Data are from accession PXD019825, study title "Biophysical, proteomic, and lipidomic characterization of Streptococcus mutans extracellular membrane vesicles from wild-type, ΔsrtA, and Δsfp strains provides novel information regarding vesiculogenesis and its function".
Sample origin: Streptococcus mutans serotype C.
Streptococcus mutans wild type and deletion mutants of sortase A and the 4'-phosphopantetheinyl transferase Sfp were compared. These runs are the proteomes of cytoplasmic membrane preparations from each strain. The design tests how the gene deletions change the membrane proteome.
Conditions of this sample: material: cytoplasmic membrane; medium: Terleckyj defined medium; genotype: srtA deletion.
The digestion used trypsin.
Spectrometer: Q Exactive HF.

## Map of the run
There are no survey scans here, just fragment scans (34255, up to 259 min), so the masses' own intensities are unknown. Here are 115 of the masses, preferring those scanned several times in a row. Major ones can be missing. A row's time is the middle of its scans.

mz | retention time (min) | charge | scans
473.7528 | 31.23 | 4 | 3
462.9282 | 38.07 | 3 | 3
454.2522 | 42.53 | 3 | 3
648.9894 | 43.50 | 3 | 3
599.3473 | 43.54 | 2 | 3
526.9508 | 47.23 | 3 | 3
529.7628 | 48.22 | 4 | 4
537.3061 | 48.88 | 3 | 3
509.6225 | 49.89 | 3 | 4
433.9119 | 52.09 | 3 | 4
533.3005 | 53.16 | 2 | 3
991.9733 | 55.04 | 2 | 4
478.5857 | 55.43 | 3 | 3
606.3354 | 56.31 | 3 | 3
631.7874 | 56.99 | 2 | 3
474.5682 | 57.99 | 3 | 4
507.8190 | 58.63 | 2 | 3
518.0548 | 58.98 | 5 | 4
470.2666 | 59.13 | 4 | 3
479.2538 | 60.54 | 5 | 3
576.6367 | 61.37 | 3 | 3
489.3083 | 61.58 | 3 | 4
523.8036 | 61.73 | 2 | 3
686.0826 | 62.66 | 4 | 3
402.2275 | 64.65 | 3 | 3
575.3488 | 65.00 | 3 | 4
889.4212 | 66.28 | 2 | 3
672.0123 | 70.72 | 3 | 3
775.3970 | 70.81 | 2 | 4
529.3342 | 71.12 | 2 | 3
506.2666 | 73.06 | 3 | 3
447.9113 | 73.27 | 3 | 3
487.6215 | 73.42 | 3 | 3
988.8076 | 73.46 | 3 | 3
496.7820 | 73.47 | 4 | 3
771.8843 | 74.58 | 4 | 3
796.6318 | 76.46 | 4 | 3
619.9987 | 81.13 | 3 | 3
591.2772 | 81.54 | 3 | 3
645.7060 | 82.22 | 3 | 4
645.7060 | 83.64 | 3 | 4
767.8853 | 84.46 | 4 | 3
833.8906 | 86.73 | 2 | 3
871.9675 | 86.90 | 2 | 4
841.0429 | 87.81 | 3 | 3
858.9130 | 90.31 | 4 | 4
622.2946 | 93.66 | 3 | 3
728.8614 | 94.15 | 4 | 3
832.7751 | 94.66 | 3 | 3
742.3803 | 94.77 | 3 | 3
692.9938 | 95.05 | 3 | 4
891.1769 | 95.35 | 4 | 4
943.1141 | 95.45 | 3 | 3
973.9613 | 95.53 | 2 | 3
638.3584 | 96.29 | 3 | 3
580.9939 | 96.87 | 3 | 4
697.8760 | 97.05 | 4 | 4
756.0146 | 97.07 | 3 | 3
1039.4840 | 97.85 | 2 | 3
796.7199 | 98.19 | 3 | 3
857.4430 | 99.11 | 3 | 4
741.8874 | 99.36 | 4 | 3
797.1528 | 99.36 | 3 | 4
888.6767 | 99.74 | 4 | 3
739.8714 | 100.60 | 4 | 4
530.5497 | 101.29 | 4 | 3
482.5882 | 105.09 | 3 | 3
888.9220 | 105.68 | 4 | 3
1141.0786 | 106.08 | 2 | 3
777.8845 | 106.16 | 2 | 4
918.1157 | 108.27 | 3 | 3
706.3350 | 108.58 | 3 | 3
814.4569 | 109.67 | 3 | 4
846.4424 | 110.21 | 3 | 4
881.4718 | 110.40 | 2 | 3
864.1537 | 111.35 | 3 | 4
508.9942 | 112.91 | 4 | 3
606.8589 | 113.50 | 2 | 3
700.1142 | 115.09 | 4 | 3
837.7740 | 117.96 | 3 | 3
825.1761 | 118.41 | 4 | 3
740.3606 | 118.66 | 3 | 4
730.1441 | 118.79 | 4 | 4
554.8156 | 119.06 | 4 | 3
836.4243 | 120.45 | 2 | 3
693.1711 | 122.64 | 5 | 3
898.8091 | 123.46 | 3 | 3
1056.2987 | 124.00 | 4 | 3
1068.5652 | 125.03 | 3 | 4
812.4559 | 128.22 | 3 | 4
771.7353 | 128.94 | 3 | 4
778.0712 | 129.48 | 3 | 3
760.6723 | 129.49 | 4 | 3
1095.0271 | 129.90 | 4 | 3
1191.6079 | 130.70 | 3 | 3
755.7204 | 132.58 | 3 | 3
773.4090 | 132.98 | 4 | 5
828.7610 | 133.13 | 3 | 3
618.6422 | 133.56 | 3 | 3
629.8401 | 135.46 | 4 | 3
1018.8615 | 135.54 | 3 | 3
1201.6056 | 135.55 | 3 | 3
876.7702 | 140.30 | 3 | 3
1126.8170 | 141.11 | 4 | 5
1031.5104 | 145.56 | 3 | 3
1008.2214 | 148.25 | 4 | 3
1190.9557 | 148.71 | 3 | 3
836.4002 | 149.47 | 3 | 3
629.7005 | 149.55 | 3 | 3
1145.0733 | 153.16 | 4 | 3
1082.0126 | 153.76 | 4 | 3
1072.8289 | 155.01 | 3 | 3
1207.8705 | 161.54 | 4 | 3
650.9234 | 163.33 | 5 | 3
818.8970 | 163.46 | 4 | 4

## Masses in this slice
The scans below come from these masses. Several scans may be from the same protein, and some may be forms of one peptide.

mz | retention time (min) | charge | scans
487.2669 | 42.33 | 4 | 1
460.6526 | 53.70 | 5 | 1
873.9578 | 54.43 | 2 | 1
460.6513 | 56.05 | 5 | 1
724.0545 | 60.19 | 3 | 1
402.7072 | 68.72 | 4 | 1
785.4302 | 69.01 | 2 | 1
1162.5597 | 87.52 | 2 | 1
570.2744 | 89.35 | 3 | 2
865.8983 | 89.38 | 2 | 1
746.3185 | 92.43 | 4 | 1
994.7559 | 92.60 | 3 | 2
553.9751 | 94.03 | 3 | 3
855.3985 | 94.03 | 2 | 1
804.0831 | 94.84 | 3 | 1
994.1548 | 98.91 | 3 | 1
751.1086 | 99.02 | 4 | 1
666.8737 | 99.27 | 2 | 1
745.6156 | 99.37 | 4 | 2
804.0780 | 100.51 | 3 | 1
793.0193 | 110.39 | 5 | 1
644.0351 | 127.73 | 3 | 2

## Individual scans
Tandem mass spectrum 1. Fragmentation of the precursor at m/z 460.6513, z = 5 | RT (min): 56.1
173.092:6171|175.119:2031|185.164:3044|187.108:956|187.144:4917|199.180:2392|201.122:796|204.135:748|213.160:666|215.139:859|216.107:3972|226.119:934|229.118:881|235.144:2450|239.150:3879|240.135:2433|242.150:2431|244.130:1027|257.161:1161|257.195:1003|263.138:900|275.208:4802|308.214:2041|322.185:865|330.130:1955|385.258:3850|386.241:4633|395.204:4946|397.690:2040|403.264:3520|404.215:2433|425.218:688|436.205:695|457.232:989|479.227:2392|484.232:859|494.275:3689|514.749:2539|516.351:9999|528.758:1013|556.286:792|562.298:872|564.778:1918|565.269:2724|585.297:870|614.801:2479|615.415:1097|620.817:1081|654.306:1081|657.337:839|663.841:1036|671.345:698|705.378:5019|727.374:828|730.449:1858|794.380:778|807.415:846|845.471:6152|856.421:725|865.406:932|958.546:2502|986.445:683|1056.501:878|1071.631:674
Candidate peptides:
#1 TAADN(+0.98)KNIHYVIIDDVIQKK - 0.50
#2 TAADNKN(+0.98)IHYVIIDDVIQKK - 0.45
Same sequence; the site is what is uncertain.
From: BMP family protein (lpp, Q4U3W7)
Fragment annotation, assuming the first: b2 173.092, b3-H2O 226.119, b3 244.130, y2-H2O 257.195, y2 275.208, y5^2+ 308.214, int DDV 330.130, y3-H2O 385.258, y3-NH3 386.241, y3 403.264, int IIDD 457.232, y4 516.351, b10^2+ 565.269, b11^2+ 614.801, y5 615.415, b12^2+ 671.345, y6 730.449, y7 845.471, y8 958.546, y9 1071.631

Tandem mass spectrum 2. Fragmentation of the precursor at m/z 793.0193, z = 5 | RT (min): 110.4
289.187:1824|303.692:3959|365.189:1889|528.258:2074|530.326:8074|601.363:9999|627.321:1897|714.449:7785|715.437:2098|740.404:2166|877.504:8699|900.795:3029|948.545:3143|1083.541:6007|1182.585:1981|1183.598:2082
Candidate peptides:
#1 NIHYVIIDDVIQKKNNVASVTFADN(+0.98)EAAYLAGIAAAK - 0.25
#2 NIHYVIIDDVIQKKNN(+0.98)VASVTFADNEAAYLAGIAAAK - 0.25
#3 NIHYVIIDDVIQKKN(+0.98)NVASVTFADNEAAYLAGIAAAK - 0.25
#4 NIHYVIIDDVIQKKNNVASVTFADNEAAYLAGIAAAK selected as M+1 - 0.10
#5 other - 0.15
Deamidation and a 13C precursor both add about 1 Da.
From: BMP family protein (lpp, Q4U3W7)
Fragment annotation, assuming the first: y3 289.187, b3 365.189, b4 528.258, y6 530.326, y7 601.363, b5 627.321, y8 714.449, b6 740.404, y9 877.504, y10 948.545, b9 1083.541

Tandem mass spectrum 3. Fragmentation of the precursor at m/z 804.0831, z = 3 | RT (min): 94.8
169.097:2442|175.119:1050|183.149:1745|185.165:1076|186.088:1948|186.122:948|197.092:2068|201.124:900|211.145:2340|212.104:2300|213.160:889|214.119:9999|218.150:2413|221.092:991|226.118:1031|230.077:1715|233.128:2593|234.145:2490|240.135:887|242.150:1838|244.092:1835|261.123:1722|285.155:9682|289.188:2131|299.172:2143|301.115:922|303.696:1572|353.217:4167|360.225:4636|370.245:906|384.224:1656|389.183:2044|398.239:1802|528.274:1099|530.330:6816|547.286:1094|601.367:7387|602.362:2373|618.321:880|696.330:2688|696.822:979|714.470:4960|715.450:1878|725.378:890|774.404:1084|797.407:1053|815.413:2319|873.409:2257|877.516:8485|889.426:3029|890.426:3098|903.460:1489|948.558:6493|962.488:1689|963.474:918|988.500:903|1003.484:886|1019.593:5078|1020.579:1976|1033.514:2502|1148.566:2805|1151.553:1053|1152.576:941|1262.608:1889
Candidate peptides:
#1 KNN(+0.98)VASVTFADNEAAYLAGIAAAK - 0.65
#2 KN(+0.98)NVASVTFADNEAAYLAGIAAAK - 0.30
Same sequence; the site is what is uncertain.
From: BMP family protein (lpp, Q4U3W7)
Fragment annotation, assuming the first: y2-NH3 201.124, int AAA 214.119, y2 218.150, b2-NH3 226.118, int LAG 242.150, y3 289.188, int ADN 301.115, y4 360.225, b5 528.274, y6 530.330, y7 601.367, b13^2+ 696.330, b8-H2O 797.407, b8 815.413, y9 877.516, y10 948.558, b9 962.488, y11 1019.593, b10 1033.514, b11 1148.566, b12 1262.608

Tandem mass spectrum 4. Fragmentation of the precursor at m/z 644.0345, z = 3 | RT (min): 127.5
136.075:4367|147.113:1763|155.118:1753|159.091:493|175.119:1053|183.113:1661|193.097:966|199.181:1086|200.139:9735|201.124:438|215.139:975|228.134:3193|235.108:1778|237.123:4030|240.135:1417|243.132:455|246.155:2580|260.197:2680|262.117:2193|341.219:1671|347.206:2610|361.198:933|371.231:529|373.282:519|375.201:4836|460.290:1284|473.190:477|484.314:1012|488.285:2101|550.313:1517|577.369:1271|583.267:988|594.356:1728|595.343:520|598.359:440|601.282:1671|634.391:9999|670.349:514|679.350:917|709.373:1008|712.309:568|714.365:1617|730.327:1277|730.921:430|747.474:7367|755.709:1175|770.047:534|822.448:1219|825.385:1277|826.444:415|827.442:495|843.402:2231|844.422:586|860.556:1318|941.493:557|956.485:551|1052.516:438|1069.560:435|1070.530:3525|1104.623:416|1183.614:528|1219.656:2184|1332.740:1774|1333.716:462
Candidate peptides:
#1 NLIEKIDDEIIGGFIIK - 0.99
From: ATP synthase subunit delta (atpH, P95786)
Fragment annotation: y1 147.113, a2 200.139, int IE-CO 215.139, b2 228.134, int IE 243.132, y2 260.197, int GGF 262.117, b3 341.219, int IEK 371.231, y3 373.282, int IGGF 375.201, int IDDE 473.190, int LIEK 484.314, y5 577.369, b5 598.359, y6 634.391, y13^2+ 730.921, y7 747.474, b15-NH3^2+ 827.442, y8 860.556, b8 941.493, b9-H2O 1052.516, b9 1070.530, y10 1104.623, b10 1183.614, y11 1219.656, y12 1332.740

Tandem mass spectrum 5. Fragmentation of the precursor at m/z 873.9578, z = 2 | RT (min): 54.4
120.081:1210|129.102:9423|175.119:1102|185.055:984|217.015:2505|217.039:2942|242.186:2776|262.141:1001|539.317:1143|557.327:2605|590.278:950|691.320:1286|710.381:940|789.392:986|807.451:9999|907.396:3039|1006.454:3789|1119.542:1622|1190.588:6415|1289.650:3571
Candidate peptides:
#1 TDLKVAIVTDTGGVDDK - 0.99
From: BMP family protein (lpp, Q4U3W7)
Fragment annotation: y1-H2O 129.102, int LK 242.186, y2 262.141, b5-H2O 539.317, b5 557.327, y6 590.278, y7 691.320, y9 907.396, y10 1006.454, y11 1119.542, y12 1190.588, y13 1289.650

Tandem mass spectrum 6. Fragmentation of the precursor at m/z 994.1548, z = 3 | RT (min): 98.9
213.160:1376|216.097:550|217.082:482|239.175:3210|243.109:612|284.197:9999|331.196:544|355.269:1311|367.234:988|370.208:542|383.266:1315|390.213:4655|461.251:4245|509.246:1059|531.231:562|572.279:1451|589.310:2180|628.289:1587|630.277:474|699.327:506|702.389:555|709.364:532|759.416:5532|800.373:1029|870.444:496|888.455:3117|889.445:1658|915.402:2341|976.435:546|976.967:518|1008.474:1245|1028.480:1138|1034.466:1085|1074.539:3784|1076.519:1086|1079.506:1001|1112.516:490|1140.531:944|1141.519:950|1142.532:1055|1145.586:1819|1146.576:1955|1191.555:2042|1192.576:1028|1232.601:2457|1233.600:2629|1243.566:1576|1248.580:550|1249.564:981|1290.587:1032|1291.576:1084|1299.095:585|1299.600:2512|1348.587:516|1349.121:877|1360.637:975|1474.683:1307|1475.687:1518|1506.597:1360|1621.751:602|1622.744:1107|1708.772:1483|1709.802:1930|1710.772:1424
Candidate peptides:
#1 VAIVTDTGGVDDKSFN(+0.98)QSAWEGLQAWGK - 0.70
#2 VAIVTDTGGVDDKSFNQ(+0.98)SAWEGLQAWGK - 0.25
Same sequence; the site is what is uncertain.
From: BMP family protein (lpp, Q4U3W7)
Fragment annotation, assuming the first: int IV 213.160, int QS 216.097, int TD 217.082, b3 284.197, a4 355.269, int GLQA 370.208, b4 383.266, y3 390.213, y4 461.251, y5-NH3 572.279, y5 589.310, y6 702.389, y7 759.416, y8-H2O 870.444, y8 888.455, y17^2+ 976.967, y18^2+ 1034.466, y9 1074.539, y20^2+ 1112.516, y10 1145.586, y22^2+ 1191.555, y11 1232.601, y11 isotope 1233.600, y24-H2O^2+ 1290.587, y24^2+ 1299.600, y25^2+ 1349.121, y13 1475.687, y14 1622.744, y15 1709.802

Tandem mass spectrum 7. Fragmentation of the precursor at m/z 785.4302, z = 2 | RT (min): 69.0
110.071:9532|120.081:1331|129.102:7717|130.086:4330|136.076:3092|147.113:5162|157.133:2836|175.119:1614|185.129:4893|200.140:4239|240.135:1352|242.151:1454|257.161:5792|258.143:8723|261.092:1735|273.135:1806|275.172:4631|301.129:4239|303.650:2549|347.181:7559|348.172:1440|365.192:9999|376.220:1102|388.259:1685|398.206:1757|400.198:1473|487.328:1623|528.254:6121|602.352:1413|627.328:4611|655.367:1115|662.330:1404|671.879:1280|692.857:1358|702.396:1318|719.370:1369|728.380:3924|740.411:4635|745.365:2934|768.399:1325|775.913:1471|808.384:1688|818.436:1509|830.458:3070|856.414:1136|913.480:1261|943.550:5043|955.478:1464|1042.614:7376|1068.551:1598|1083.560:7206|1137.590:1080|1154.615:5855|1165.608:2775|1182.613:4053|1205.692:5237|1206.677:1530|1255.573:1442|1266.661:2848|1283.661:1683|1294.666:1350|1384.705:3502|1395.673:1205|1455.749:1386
Candidate peptides:
#1 NIHYVIIDDVIQK - 0.90
From: BMP family protein (lpp, Q4U3W7)
Fragment annotation: H immonium 110.071, y1-H2O 129.102, y1-NH3 130.086, Y immonium 136.076, y1 147.113, a2 200.140, int IQ 242.151, y2-H2O 257.161, y2-NH3 258.143, int HY-CO 273.135, y2 275.172, int HY 301.129, b3-H2O 347.181, b3-NH3 348.172, b3 365.192, y3 388.259, int HYV 400.198, y4 487.328, b4 528.254, y5 602.352, b5 627.328, y11^2+ 671.879, b6 740.411, y7 830.458, y8 943.550, y9 1042.614, b9 1083.560, b10-NH3 1165.608, b10 1182.613, y10 1205.692

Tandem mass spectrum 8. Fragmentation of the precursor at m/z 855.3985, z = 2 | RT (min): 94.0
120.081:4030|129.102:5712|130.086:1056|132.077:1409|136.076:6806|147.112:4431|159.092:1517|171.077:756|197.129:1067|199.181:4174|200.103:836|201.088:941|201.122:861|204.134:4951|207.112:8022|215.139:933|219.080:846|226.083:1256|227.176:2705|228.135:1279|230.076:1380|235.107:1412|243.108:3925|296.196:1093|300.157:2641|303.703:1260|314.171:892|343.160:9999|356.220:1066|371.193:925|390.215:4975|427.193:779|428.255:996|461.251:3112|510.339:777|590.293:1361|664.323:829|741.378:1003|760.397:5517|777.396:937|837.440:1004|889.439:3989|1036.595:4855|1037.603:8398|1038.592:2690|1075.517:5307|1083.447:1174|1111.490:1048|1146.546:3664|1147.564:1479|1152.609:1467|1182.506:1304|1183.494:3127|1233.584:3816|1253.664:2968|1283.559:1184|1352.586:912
Candidate peptides:
#1 SFNQSAWEGLQ(+0.98)AWGK - 0.99
From: BMP family protein (lpp, Q4U3W7)
Fragment annotation: F immonium 120.081, y1-H2O 129.102, y1-NH3 130.086, y1 147.112, W immonium 159.092, y2 204.134, a2 207.112, b2 235.107, int EGL 300.157, int LQ(+0.98)A 314.171, int GLQ(+0.98)A 371.193, y3 390.215, y4 461.251, y5 590.293, y7 760.397, y8 889.439, y9 1075.517, y10 1146.546, y11 1233.584

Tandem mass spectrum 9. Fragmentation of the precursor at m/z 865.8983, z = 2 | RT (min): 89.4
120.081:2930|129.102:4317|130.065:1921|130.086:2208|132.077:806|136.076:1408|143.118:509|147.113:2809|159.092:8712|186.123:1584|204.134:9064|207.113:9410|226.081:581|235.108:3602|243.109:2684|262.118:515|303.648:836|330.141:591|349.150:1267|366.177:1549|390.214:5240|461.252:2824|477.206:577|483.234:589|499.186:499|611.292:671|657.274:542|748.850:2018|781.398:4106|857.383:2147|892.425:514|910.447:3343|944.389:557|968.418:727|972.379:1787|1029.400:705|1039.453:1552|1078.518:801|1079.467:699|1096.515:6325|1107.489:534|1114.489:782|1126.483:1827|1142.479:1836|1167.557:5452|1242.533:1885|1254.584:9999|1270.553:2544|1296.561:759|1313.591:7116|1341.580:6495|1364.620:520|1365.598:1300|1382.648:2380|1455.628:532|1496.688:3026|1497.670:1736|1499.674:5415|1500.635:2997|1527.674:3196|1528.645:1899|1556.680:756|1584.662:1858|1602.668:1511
Compared with scan 8, the neutral mass is about 21.00 Da heavier. The peaks in common include that scan's b2, y1, y2, y3 and y4. Shifted by that mass: scan 8's y8 to 910.447, y9 to 1096.515, y10 to 1167.557, y11 to 1254.584.
Candidate peptides:
#1 SFNQSAWEGLQAWGK with a sodium ion in place of a proton (+21.982 Da); the site is not settled - 0.90
From: BMP family protein (lpp, Q4U3W7)
Fragment annotation: F immonium 120.081, y1-H2O 129.102, y1-NH3 130.086, y1 147.113, W immonium 159.092, y2-H2O 186.123, y2 204.134, a2 207.113, b2 235.108, int NQ 243.109, int FN 262.118, int NQS 330.141, b3 349.150, y3 390.214, y4 461.252, b4 477.206, y13^2+ 748.850, precursor-NH3^2+ 857.383, y8-H2O 892.425, y8 910.447, a8 944.389, b8 972.379, b9 1029.400, y9-H2O 1078.518, y9 1096.515, a10 1114.489, b10 1142.479, y10 1167.557, y11 1254.584, b11 1270.553, a12 1313.591, b12 1341.580, y12-H2O 1364.620, y12-NH3 1365.598, y12 1382.648, y13 1496.688, a13 1499.674, b13 1527.674, a14 1556.680, b14 1584.662

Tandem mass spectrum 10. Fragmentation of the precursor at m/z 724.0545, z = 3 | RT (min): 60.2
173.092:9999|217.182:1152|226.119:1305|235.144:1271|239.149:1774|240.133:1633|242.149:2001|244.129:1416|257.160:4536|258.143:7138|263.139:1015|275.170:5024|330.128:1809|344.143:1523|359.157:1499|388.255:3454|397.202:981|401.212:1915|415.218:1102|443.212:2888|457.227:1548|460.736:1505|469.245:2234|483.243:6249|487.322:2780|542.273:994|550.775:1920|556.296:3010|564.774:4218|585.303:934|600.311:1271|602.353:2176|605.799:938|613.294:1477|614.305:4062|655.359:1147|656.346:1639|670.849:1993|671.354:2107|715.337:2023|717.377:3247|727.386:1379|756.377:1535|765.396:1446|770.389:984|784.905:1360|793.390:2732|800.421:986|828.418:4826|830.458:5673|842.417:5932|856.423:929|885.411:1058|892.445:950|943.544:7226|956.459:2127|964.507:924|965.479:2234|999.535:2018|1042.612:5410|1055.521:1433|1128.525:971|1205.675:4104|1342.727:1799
Relative to scan 7, the neutral mass is about 600.30 Da heavier. Shared peaks include that scan's y2, y3, y4, y5, y7, y8, y9 and y10. Shifted by that mass: that scan's b3 to 965.479 (b9 here).
Candidate peptides:
#1 TAADNKNIHYVIIDDVIQK - 0.99
From: BMP family protein (lpp, Q4U3W7)
Fragment annotation: b2 173.092, b3-H2O 226.119, int YV-CO 235.144, int IQ 242.149, b3 244.129, y2-H2O 257.160, y2-NH3 258.143, int YV 263.139, y2 275.170, int DDV 330.128, int IDD 344.143, b4 359.157, y3 388.255, int IDDV 443.212, int IIDD 457.227, b9^2+ 483.243, y4 487.322, b10^2+ 564.774, y5 602.353, b11-NH3^2+ 605.799, b11^2+ 614.305, b12^2+ 670.849, b12^2+ isotope 671.354, b7 715.337, y6 717.377, b13^2+ 727.386, b14^2+ 784.905, a8 800.421, b8 828.418, y7 830.458, b15^2+ 842.417, y8 943.544, b9 965.479, y17^2+ 999.535, y9 1042.612, y10 1205.675, y11 1342.727

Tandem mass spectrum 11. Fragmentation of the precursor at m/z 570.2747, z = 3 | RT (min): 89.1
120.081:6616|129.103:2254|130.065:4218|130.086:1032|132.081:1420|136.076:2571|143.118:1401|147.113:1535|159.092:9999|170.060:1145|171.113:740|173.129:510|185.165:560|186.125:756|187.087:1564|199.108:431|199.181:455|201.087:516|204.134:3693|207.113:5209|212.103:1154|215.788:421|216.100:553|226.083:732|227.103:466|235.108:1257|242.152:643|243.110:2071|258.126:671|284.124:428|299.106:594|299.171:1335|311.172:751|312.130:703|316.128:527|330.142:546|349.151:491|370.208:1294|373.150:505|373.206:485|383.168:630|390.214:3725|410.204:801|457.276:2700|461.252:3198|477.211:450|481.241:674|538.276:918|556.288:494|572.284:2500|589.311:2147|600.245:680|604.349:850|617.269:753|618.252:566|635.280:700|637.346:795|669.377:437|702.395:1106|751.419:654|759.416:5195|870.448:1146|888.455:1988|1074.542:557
Against scan 8, this peptide measures about 0.98 Da lighter. Shared peaks include scan 8's b2, y1, y2, y3 and y4. Shifted by that mass: that scan's y5 to 589.311, y7 to 759.416, y8 to 888.455, y9 to 1074.542.
Candidate peptides:
#1 SFNQSAWEGLQAWGK - 0.99
From: BMP family protein (lpp, Q4U3W7)
Fragment annotation: F immonium 120.081, y1-H2O 129.103, y1-NH3 130.086, int GL-CO 143.118, y1 147.113, W immonium 159.092, int GL 171.113, y2-H2O 186.125, y2 204.134, a2 207.113, int QS 216.100, b2 235.108, int LQ 242.152, int NQ 243.110, int AW 258.126, int GLQ 299.171, int NQS-H2O 312.130, int WE 316.128, int NQS 330.142, b3 349.151, int GLQA 370.208, int WEG 373.150, y3 390.214, y4 461.252, b4 477.211, y5-NH3 572.284, y5 589.311, b6-H2O 617.269, b6-NH3 618.252, b6 635.280, y6 702.395, y7 759.416, y8-H2O 870.448, y8 888.455, y9 1074.542
Likely co-fragmented peptide: VPGFHVVKPEGAFYFFPNVK (4+), giving y4 457.276, b5 538.276, y5 604.349, b6 637.346, y6 751.419

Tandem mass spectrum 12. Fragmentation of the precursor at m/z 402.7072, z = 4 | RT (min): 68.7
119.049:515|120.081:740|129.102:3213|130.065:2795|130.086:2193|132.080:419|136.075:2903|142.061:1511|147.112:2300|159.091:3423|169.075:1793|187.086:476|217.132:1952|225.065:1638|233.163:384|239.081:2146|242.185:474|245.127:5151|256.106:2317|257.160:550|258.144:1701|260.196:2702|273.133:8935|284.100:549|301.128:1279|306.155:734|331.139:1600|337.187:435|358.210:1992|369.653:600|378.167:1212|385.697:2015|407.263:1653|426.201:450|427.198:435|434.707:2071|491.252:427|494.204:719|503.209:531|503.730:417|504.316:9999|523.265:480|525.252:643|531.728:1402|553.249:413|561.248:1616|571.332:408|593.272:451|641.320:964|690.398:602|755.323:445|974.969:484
Candidate peptides:
#1 NIHYVIIDDVIQK + a calcium ion in place of two protons (+37.947 Da) (site open) - 0.90
From: BMP family protein (lpp, Q4U3W7)
Fragment annotation: y1-H2O 129.102, y1-NH3 130.086, Y immonium 136.075, y1 147.112, y2-H2O 257.160, y2-NH3 258.144, y6-NH3^2+ 369.653, y6^2+ 378.167, y7-NH3^2+ 426.201, y7^2+ 434.707, y8^2+ 491.252, b8^2+ 503.730, b9^2+ 561.248, y6 755.323

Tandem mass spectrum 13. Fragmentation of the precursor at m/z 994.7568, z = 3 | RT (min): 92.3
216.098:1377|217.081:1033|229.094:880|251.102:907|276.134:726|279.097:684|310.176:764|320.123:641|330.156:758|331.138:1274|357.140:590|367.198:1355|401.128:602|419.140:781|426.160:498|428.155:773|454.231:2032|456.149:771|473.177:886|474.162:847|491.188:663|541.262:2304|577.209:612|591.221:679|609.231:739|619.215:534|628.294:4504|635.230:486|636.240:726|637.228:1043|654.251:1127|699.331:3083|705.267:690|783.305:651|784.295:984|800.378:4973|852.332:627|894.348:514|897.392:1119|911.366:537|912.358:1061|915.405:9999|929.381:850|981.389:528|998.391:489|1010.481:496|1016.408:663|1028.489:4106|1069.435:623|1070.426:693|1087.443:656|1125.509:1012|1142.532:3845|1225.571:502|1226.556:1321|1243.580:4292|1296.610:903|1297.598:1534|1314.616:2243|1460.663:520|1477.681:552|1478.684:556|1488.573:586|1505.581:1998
Candidate peptides:
#1 GNGFDYFQSASESDYATNLDTASSSGYK - 0.99
From: BMP family protein (lpp, Q4U3W7)
Fragment annotation: int QS 216.098, int SE 217.081, b3 229.094, int DY-CO 251.102, int FQ 276.134, int DY 279.097, y2 310.176, int GFD 320.123, y3 367.198, int SESD 419.140, y4 454.231, b5-H2O 473.177, b5-NH3 474.162, b5 491.188, y5 541.262, y6 628.294, b6-H2O 636.240, b6-NH3 637.228, b6 654.251, y7 699.331, b7-H2O 783.305, b7-NH3 784.295, y8 800.378, y9-H2O 897.392, b8-H2O 911.366, b8-NH3 912.358, y9 915.405, b8 929.381, b9-H2O 998.391, y10-H2O 1010.481, b9 1016.408, y10 1028.489, b10-H2O 1069.435, b10-NH3 1070.426, b10 1087.443, y11-NH3 1125.509, y11 1142.532, y12-H2O 1225.571, y12-NH3 1226.556, y12 1243.580, y13-H2O 1296.610, y13-NH3 1297.598, y13 1314.616, y14-NH3 1460.663, y14 1477.681, y14 isotope 1478.684, b14 1505.581

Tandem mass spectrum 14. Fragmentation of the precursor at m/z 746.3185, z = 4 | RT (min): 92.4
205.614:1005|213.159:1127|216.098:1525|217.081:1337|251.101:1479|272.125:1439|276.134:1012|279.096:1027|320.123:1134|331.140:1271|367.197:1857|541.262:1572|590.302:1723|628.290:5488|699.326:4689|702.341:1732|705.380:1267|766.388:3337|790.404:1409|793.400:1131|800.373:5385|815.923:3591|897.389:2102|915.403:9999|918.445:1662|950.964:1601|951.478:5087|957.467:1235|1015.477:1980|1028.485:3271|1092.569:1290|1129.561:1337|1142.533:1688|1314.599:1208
Same neutral mass as scan 13, in a different charge state and at about the same time. The peaks in common include scan 13's y5, y6, y7, y8, y9, y10, y11 and y13.
Candidate peptides:
#1 GNGFDYFQSASESDYATNLDTASSSGYK - 0.90
From: BMP family protein (lpp, Q4U3W7)
Fragment annotation: int QS 216.098, int SE 217.081, int DY-CO 251.101, int FQ 276.134, int DY 279.096, int GFD 320.123, y3 367.197, y5 541.262, y6 628.290, y7 699.326, y8 800.373, y9-H2O 897.389, y9 915.403, y10 1028.485, y11 1142.533, y13 1314.599

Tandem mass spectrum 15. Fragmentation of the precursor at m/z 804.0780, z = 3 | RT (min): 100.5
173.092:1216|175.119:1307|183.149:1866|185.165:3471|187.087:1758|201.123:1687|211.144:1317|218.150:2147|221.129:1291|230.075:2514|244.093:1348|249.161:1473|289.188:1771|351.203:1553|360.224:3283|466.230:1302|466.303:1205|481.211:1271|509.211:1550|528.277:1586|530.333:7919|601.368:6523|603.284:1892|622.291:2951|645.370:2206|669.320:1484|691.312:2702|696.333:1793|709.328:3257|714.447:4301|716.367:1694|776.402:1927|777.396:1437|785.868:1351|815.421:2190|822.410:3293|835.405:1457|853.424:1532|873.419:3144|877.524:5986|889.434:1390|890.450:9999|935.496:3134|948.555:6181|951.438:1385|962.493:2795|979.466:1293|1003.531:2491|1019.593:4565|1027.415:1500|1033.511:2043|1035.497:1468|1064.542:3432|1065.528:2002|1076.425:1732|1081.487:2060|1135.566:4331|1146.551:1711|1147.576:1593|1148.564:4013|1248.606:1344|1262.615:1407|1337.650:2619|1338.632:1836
Candidate peptides:
#1 KN(+0.98)NVASVTFADNEAAYLAGIAAAK - 0.50
#2 KNN(+0.98)VASVTFADNEAAYLAGIAAAK - 0.45
Same sequence; the site is what is uncertain.
From: BMP family protein (lpp, Q4U3W7)
Fragment annotation, assuming the first: y2-NH3 201.123, y2 218.150, y3 289.188, y4 360.224, b5 528.277, y6 530.333, y7 601.368, b13^2+ 696.333, y8 714.447, y15-NH3^2+ 716.367, b8 815.421, y9 877.524, y10 948.555, b9 962.493, y11 1019.593, b10 1033.511, b11 1148.564, b12 1262.615

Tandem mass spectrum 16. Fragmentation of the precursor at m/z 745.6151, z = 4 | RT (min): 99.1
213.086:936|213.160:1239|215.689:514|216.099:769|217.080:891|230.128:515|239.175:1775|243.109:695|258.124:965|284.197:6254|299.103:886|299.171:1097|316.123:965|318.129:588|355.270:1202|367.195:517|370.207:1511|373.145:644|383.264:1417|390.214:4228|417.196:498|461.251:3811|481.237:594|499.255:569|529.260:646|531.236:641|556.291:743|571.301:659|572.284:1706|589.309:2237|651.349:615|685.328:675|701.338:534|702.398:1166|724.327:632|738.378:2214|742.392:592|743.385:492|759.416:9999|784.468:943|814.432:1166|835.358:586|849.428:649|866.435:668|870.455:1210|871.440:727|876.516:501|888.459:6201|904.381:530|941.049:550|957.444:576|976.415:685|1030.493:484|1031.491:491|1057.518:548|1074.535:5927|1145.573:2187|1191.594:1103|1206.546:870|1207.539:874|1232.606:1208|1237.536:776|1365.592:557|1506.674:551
Compared with scan 11, the neutral mass is about 1270.63 Da heavier. The peaks in common include that scan's y3, y4, y5, y6, y7, y8 and y9.
Candidate peptides:
#1 VAIVTDTGGVDDKSFNQSAWEGLQAWGK - 0.90
From: BMP family protein (lpp, Q4U3W7)
Fragment annotation: int IV 213.160, int QS 216.099, int TD 217.080, int AW-CO 230.128, int NQ 243.109, int AW 258.124, b3 284.197, int GLQ 299.171, int TDT 318.129, a4 355.270, int GLQA 370.207, b4 383.264, y3 390.214, int VTDT 417.196, y4 461.251, y9-NH3^2+ 529.260, y5-NH3 572.284, y5 589.309, y6 702.398, y7-NH3 742.392, y7 759.416, b9 814.432, y8-H2O 870.455, y8-NH3 871.440, y8 888.459, y9-NH3 1057.518, y9 1074.535, y10 1145.573, y11 1232.606

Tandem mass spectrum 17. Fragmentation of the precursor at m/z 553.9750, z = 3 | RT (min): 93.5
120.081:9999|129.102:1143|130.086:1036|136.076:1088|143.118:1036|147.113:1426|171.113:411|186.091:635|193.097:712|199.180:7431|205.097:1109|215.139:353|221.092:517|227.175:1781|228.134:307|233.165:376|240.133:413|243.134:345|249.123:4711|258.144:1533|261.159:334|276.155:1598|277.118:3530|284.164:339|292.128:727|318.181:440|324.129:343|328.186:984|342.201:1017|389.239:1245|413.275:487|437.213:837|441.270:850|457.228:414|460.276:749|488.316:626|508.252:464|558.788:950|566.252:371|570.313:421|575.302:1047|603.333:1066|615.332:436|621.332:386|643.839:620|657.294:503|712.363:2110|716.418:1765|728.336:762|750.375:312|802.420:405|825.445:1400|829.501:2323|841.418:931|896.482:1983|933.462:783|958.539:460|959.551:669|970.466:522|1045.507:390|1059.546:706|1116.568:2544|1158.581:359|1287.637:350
Candidate peptides:
#1 LIFGIGYALHDAIEK - 0.99
From: BMP family protein (lpp, Q4U3W7)
Fragment annotation: F immonium 120.081, y1-H2O 129.102, y1-NH3 130.086, Y immonium 136.076, int GI-CO 143.118, y1 147.113, int GI 171.113, int GY-CO 193.097, a2 199.180, int FG 205.097, int IE-CO 215.139, int GY 221.092, b2 227.175, int GIG 228.134, int IF-CO 233.165, int IE 243.134, y2-H2O 258.144, int IF 261.159, y2 276.155, int GYA 292.128, int IFG 318.181, int HDA 324.129, y3 389.239, int ALHD 437.213, y4 460.276, y10^2+ 558.788, y5 575.302, y11^2+ 615.332, y12^2+ 643.839, y6 712.363, y7 825.445, y8 896.482, y9 1059.546, y10 1116.568

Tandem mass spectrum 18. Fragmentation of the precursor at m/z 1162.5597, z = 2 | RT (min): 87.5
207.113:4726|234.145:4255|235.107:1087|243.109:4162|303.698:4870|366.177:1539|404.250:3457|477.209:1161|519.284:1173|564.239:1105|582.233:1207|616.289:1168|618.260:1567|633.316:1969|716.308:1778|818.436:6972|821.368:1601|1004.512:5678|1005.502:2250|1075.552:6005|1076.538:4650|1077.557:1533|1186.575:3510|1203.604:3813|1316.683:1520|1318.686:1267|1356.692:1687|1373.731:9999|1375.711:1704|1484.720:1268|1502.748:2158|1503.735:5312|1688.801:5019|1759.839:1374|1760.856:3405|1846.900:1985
Candidate peptides:
#1 SFNQSAWEGLQAWGKDNGLSK selected as M+1 - 0.99
From: BMP family protein (lpp, Q4U3W7)
Fragment annotation: a2 207.113, y2 234.145, b2 235.107, int NQ 243.109, y4 404.250, b4 477.209, b5 564.239, y6-NH3 616.289, b6-NH3 618.260, y6 633.316, y8 818.436, b7 821.368, y9 1004.512, y10 1075.552, y11-NH3 1186.575, y11 1203.604, y12 1316.683, y13-NH3 1356.692, y13 1373.731, y14-H2O 1484.720, y14 1502.748, y17 1846.900

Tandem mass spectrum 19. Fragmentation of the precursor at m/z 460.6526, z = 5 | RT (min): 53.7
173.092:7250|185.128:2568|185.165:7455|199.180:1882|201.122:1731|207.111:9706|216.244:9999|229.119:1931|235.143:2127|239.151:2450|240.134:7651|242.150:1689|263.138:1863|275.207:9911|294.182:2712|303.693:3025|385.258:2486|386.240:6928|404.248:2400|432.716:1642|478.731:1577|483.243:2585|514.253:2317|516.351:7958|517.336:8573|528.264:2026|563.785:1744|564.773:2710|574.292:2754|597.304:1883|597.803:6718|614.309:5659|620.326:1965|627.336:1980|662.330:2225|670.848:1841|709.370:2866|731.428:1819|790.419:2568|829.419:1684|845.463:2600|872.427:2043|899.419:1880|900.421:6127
Relative to scan 10, the neutral mass is about 129.08 Da heavier. Shared peaks include that scan's b2, b9^2+, b10^2+, b11^2+ and b12^2+. Moved by the same mass: scan 10's y2 to 404.248 (y3 here), y3 to 517.336 (y4 here), y5 to 731.428 (y6 here).
Candidate peptides:
#1 TAADNKNIHYVIIDDVIQ(+0.98)KK - 0.75
#2 TAADNKNIHYVIIDDVIQKK selected as M+1 - 0.15
#3 other - 0.10
Deamidation and a 13C precursor both add about 1 Da.
From: BMP family protein (lpp, Q4U3W7)
Fragment annotation, assuming the first: b2 173.092, y2 275.207, y3-H2O 386.240, y3 404.248, b9^2+ 483.243, y4 517.336, b10^2+ 564.773, b11^2+ 614.309, b12-NH3^2+ 662.330, b12^2+ 670.848, y6 731.428, y7-NH3 829.419

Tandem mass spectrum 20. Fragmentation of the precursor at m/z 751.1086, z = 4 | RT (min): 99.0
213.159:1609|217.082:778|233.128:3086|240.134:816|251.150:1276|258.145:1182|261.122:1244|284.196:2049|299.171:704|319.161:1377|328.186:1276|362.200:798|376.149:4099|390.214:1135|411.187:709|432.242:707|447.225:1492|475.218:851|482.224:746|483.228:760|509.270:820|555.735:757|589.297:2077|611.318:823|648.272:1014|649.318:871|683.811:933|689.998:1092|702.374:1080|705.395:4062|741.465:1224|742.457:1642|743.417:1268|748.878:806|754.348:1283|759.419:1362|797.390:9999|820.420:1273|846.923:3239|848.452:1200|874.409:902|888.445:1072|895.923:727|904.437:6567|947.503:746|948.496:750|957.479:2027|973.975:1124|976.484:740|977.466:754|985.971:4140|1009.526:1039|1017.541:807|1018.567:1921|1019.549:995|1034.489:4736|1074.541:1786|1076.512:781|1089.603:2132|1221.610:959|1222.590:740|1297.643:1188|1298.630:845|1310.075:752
Candidate peptides:
#1 VAIVTDTGGVDDKSFNQSAWEGLQAWGK + a sodium ion in place of a proton (+21.982 Da) (site open) - 0.40
#2 other - 0.60
From: BMP family protein (lpp, Q4U3W7), if the peptide is right
Fragment annotation: b3 284.196, y3 390.214, y7 759.419, y8 888.445, y17^2+ 976.484, y9 1074.541, y24^2+ 1310.075

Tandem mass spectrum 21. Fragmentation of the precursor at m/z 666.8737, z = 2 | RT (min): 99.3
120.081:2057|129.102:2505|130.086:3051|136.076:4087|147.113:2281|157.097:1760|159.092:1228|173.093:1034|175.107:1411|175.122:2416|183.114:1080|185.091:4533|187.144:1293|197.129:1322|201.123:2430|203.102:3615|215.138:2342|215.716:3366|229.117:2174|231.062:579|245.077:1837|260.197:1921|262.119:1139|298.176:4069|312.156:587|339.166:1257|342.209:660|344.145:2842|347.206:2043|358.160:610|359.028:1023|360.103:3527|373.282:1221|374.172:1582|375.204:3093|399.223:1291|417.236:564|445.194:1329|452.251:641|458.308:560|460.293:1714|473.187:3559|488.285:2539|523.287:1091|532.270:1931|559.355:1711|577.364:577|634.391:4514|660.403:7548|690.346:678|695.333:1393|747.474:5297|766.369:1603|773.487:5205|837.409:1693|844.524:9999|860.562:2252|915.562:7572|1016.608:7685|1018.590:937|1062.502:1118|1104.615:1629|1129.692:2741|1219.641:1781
Against scan 4, this peptide measures about 597.35 Da lighter. Recurring here: that scan's y2, y3, y5, y6, y7, y8, y10 and y11. Moved by the same mass: that scan's b8 to 344.145 (b3 here), b9 to 473.187 (b4 here).
Candidate peptides:
#1 IDDEIIGGFIIK - 0.99
From: ATP synthase subunit delta (atpH, P95786)
Fragment annotation: F immonium 120.081, y1-H2O 129.102, y1-NH3 130.086, y1 147.113, a2 201.123, b2 229.117, y2 260.197, int GGF 262.119, b3 344.145, int DEI 358.160, int DDE 360.103, y3 373.282, int IGGF 375.204, a4 445.194, b4 473.187, y5 577.364, y6 634.391, y7 747.474, y8 860.562, y10 1104.615, y11 1219.641
Likely co-fragmented peptide: TTLTAAITTVLAR (2+), giving b2 203.102, b4 417.236, y4 458.308, y5 559.355, y6 660.403, y7 773.487, y8 844.524, y9 915.562, y10 1016.608, y11 1129.692

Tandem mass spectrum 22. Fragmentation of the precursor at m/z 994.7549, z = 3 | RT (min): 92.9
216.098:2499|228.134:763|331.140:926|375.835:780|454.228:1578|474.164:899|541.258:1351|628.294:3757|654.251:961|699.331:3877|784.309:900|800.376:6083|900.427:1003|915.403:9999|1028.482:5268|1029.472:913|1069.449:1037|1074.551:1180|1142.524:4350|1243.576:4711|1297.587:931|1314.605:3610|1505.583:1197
Same neutral mass as scan 14, in a different charge state and at about the same time. The peaks in common include that scan's y5, y6, y7, y8, y9, y10, y11 and y13.
Candidate peptides:
#1 GNGFDYFQSASESDYATNLDTASSSGYK - 0.90
From: BMP family protein (lpp, Q4U3W7)
Fragment annotation: int QS 216.098, int NL 228.134, y4 454.228, b5-NH3 474.164, y5 541.258, y6 628.294, b6 654.251, y7 699.331, y8 800.376, y9 915.403, y10 1028.482, b10-H2O 1069.449, y11 1142.524, y12 1243.576, y13-NH3 1297.587, y13 1314.605, b14 1505.583

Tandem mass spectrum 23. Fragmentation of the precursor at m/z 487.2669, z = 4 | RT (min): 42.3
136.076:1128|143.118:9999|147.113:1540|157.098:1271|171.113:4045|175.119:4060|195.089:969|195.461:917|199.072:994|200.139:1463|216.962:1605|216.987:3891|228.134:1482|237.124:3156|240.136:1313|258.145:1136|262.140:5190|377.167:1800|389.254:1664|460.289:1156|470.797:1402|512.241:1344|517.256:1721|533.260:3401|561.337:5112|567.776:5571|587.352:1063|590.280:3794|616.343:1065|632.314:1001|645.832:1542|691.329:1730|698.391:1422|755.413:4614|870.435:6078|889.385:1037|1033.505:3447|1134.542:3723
Against scan 5, this peptide measures about 199.14 Da heavier. Recurring here: scan 5's y2, y6 and y7.
Candidate peptides:
#1 AKTDLKVAIVTDTGGVDDK - 0.90
From: BMP family protein (lpp, Q4U3W7)
Fragment annotation: y1 147.113, b2 200.139, y2 262.140, y3 377.167, b9^2+ 470.797, y5 533.260, y6 590.280, y7 691.329, b14-H2O^2+ 698.391, y9-H2O 889.385

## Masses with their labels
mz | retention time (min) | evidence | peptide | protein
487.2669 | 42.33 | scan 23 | AKTDLKVAIVTDTGGVDDK | lpp
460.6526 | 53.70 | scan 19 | TAADNKNIHYVIIDDVIQ(+0.98)KK (uncertain) | lpp
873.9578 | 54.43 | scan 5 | TDLKVAIVTDTGGVDDK | lpp
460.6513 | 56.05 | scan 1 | TAADN(+0.98)KNIHYVIIDDVIQKK (site uncertain) | lpp
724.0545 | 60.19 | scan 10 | TAADNKNIHYVIIDDVIQK | lpp
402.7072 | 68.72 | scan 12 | NIHYVIIDDVIQK and a calcium ion in place of two protons (+37.947 Da), position not fixed by the fragments | lpp
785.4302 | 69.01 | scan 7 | NIHYVIIDDVIQK | lpp
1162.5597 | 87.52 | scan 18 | SFNQSAWEGLQAWGKDNGLSK selected as M+1 | lpp
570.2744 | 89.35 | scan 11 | SFNQSAWEGLQAWGK | lpp
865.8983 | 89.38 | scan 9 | SFNQSAWEGLQAWGK with a sodium ion in place of a proton (+21.982 Da) (unlocalised) | lpp
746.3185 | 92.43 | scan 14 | GNGFDYFQSASESDYATNLDTASSSGYK | lpp
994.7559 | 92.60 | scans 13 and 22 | GNGFDYFQSASESDYATNLDTASSSGYK | lpp
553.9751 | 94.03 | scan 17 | LIFGIGYALHDAIEK | lpp
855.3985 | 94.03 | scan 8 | SFNQSAWEGLQ(+0.98)AWGK | lpp
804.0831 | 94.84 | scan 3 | KNN(+0.98)VASVTFADNEAAYLAGIAAAK (site uncertain) | lpp
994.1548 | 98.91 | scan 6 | VAIVTDTGGVDDKSFN(+0.98)QSAWEGLQAWGK (site uncertain) | lpp
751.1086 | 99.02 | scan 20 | VAIVTDTGGVDDKSFNQSAWEGLQAWGK and a sodium ion in place of a proton (+21.982 Da), position not fixed by the fragments (only a guess) | lpp, if the peptide is right
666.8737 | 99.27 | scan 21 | IDDEIIGGFIIK | atpH
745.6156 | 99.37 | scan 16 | VAIVTDTGGVDDKSFNQSAWEGLQAWGK | lpp
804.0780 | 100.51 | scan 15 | KN(+0.98)NVASVTFADNEAAYLAGIAAAK (site uncertain) | lpp
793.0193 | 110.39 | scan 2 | NIHYVIIDDVIQKKNNVASVTFADN(+0.98)EAAYLAGIAAAK (uncertain) | lpp
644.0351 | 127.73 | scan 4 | NLIEKIDDEIIGGFIIK | atpH

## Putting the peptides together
- Scans 1, 2, 3, 5, 6, 7, 8, 9, 10, 11, 12, 13, 14, 15, 16, 17, 18, 19, 22 and 23: 12 peptides of BMP family protein (lpp, Q4U3W7). These scans cover residues 32-157 of its 349 residues. Scan 20 may belong here too.
- Scans 4 and 21: 2 peptides of ATP synthase subunit delta (atpH, P95786). These scans cover residues 140-156 of its 178 residues.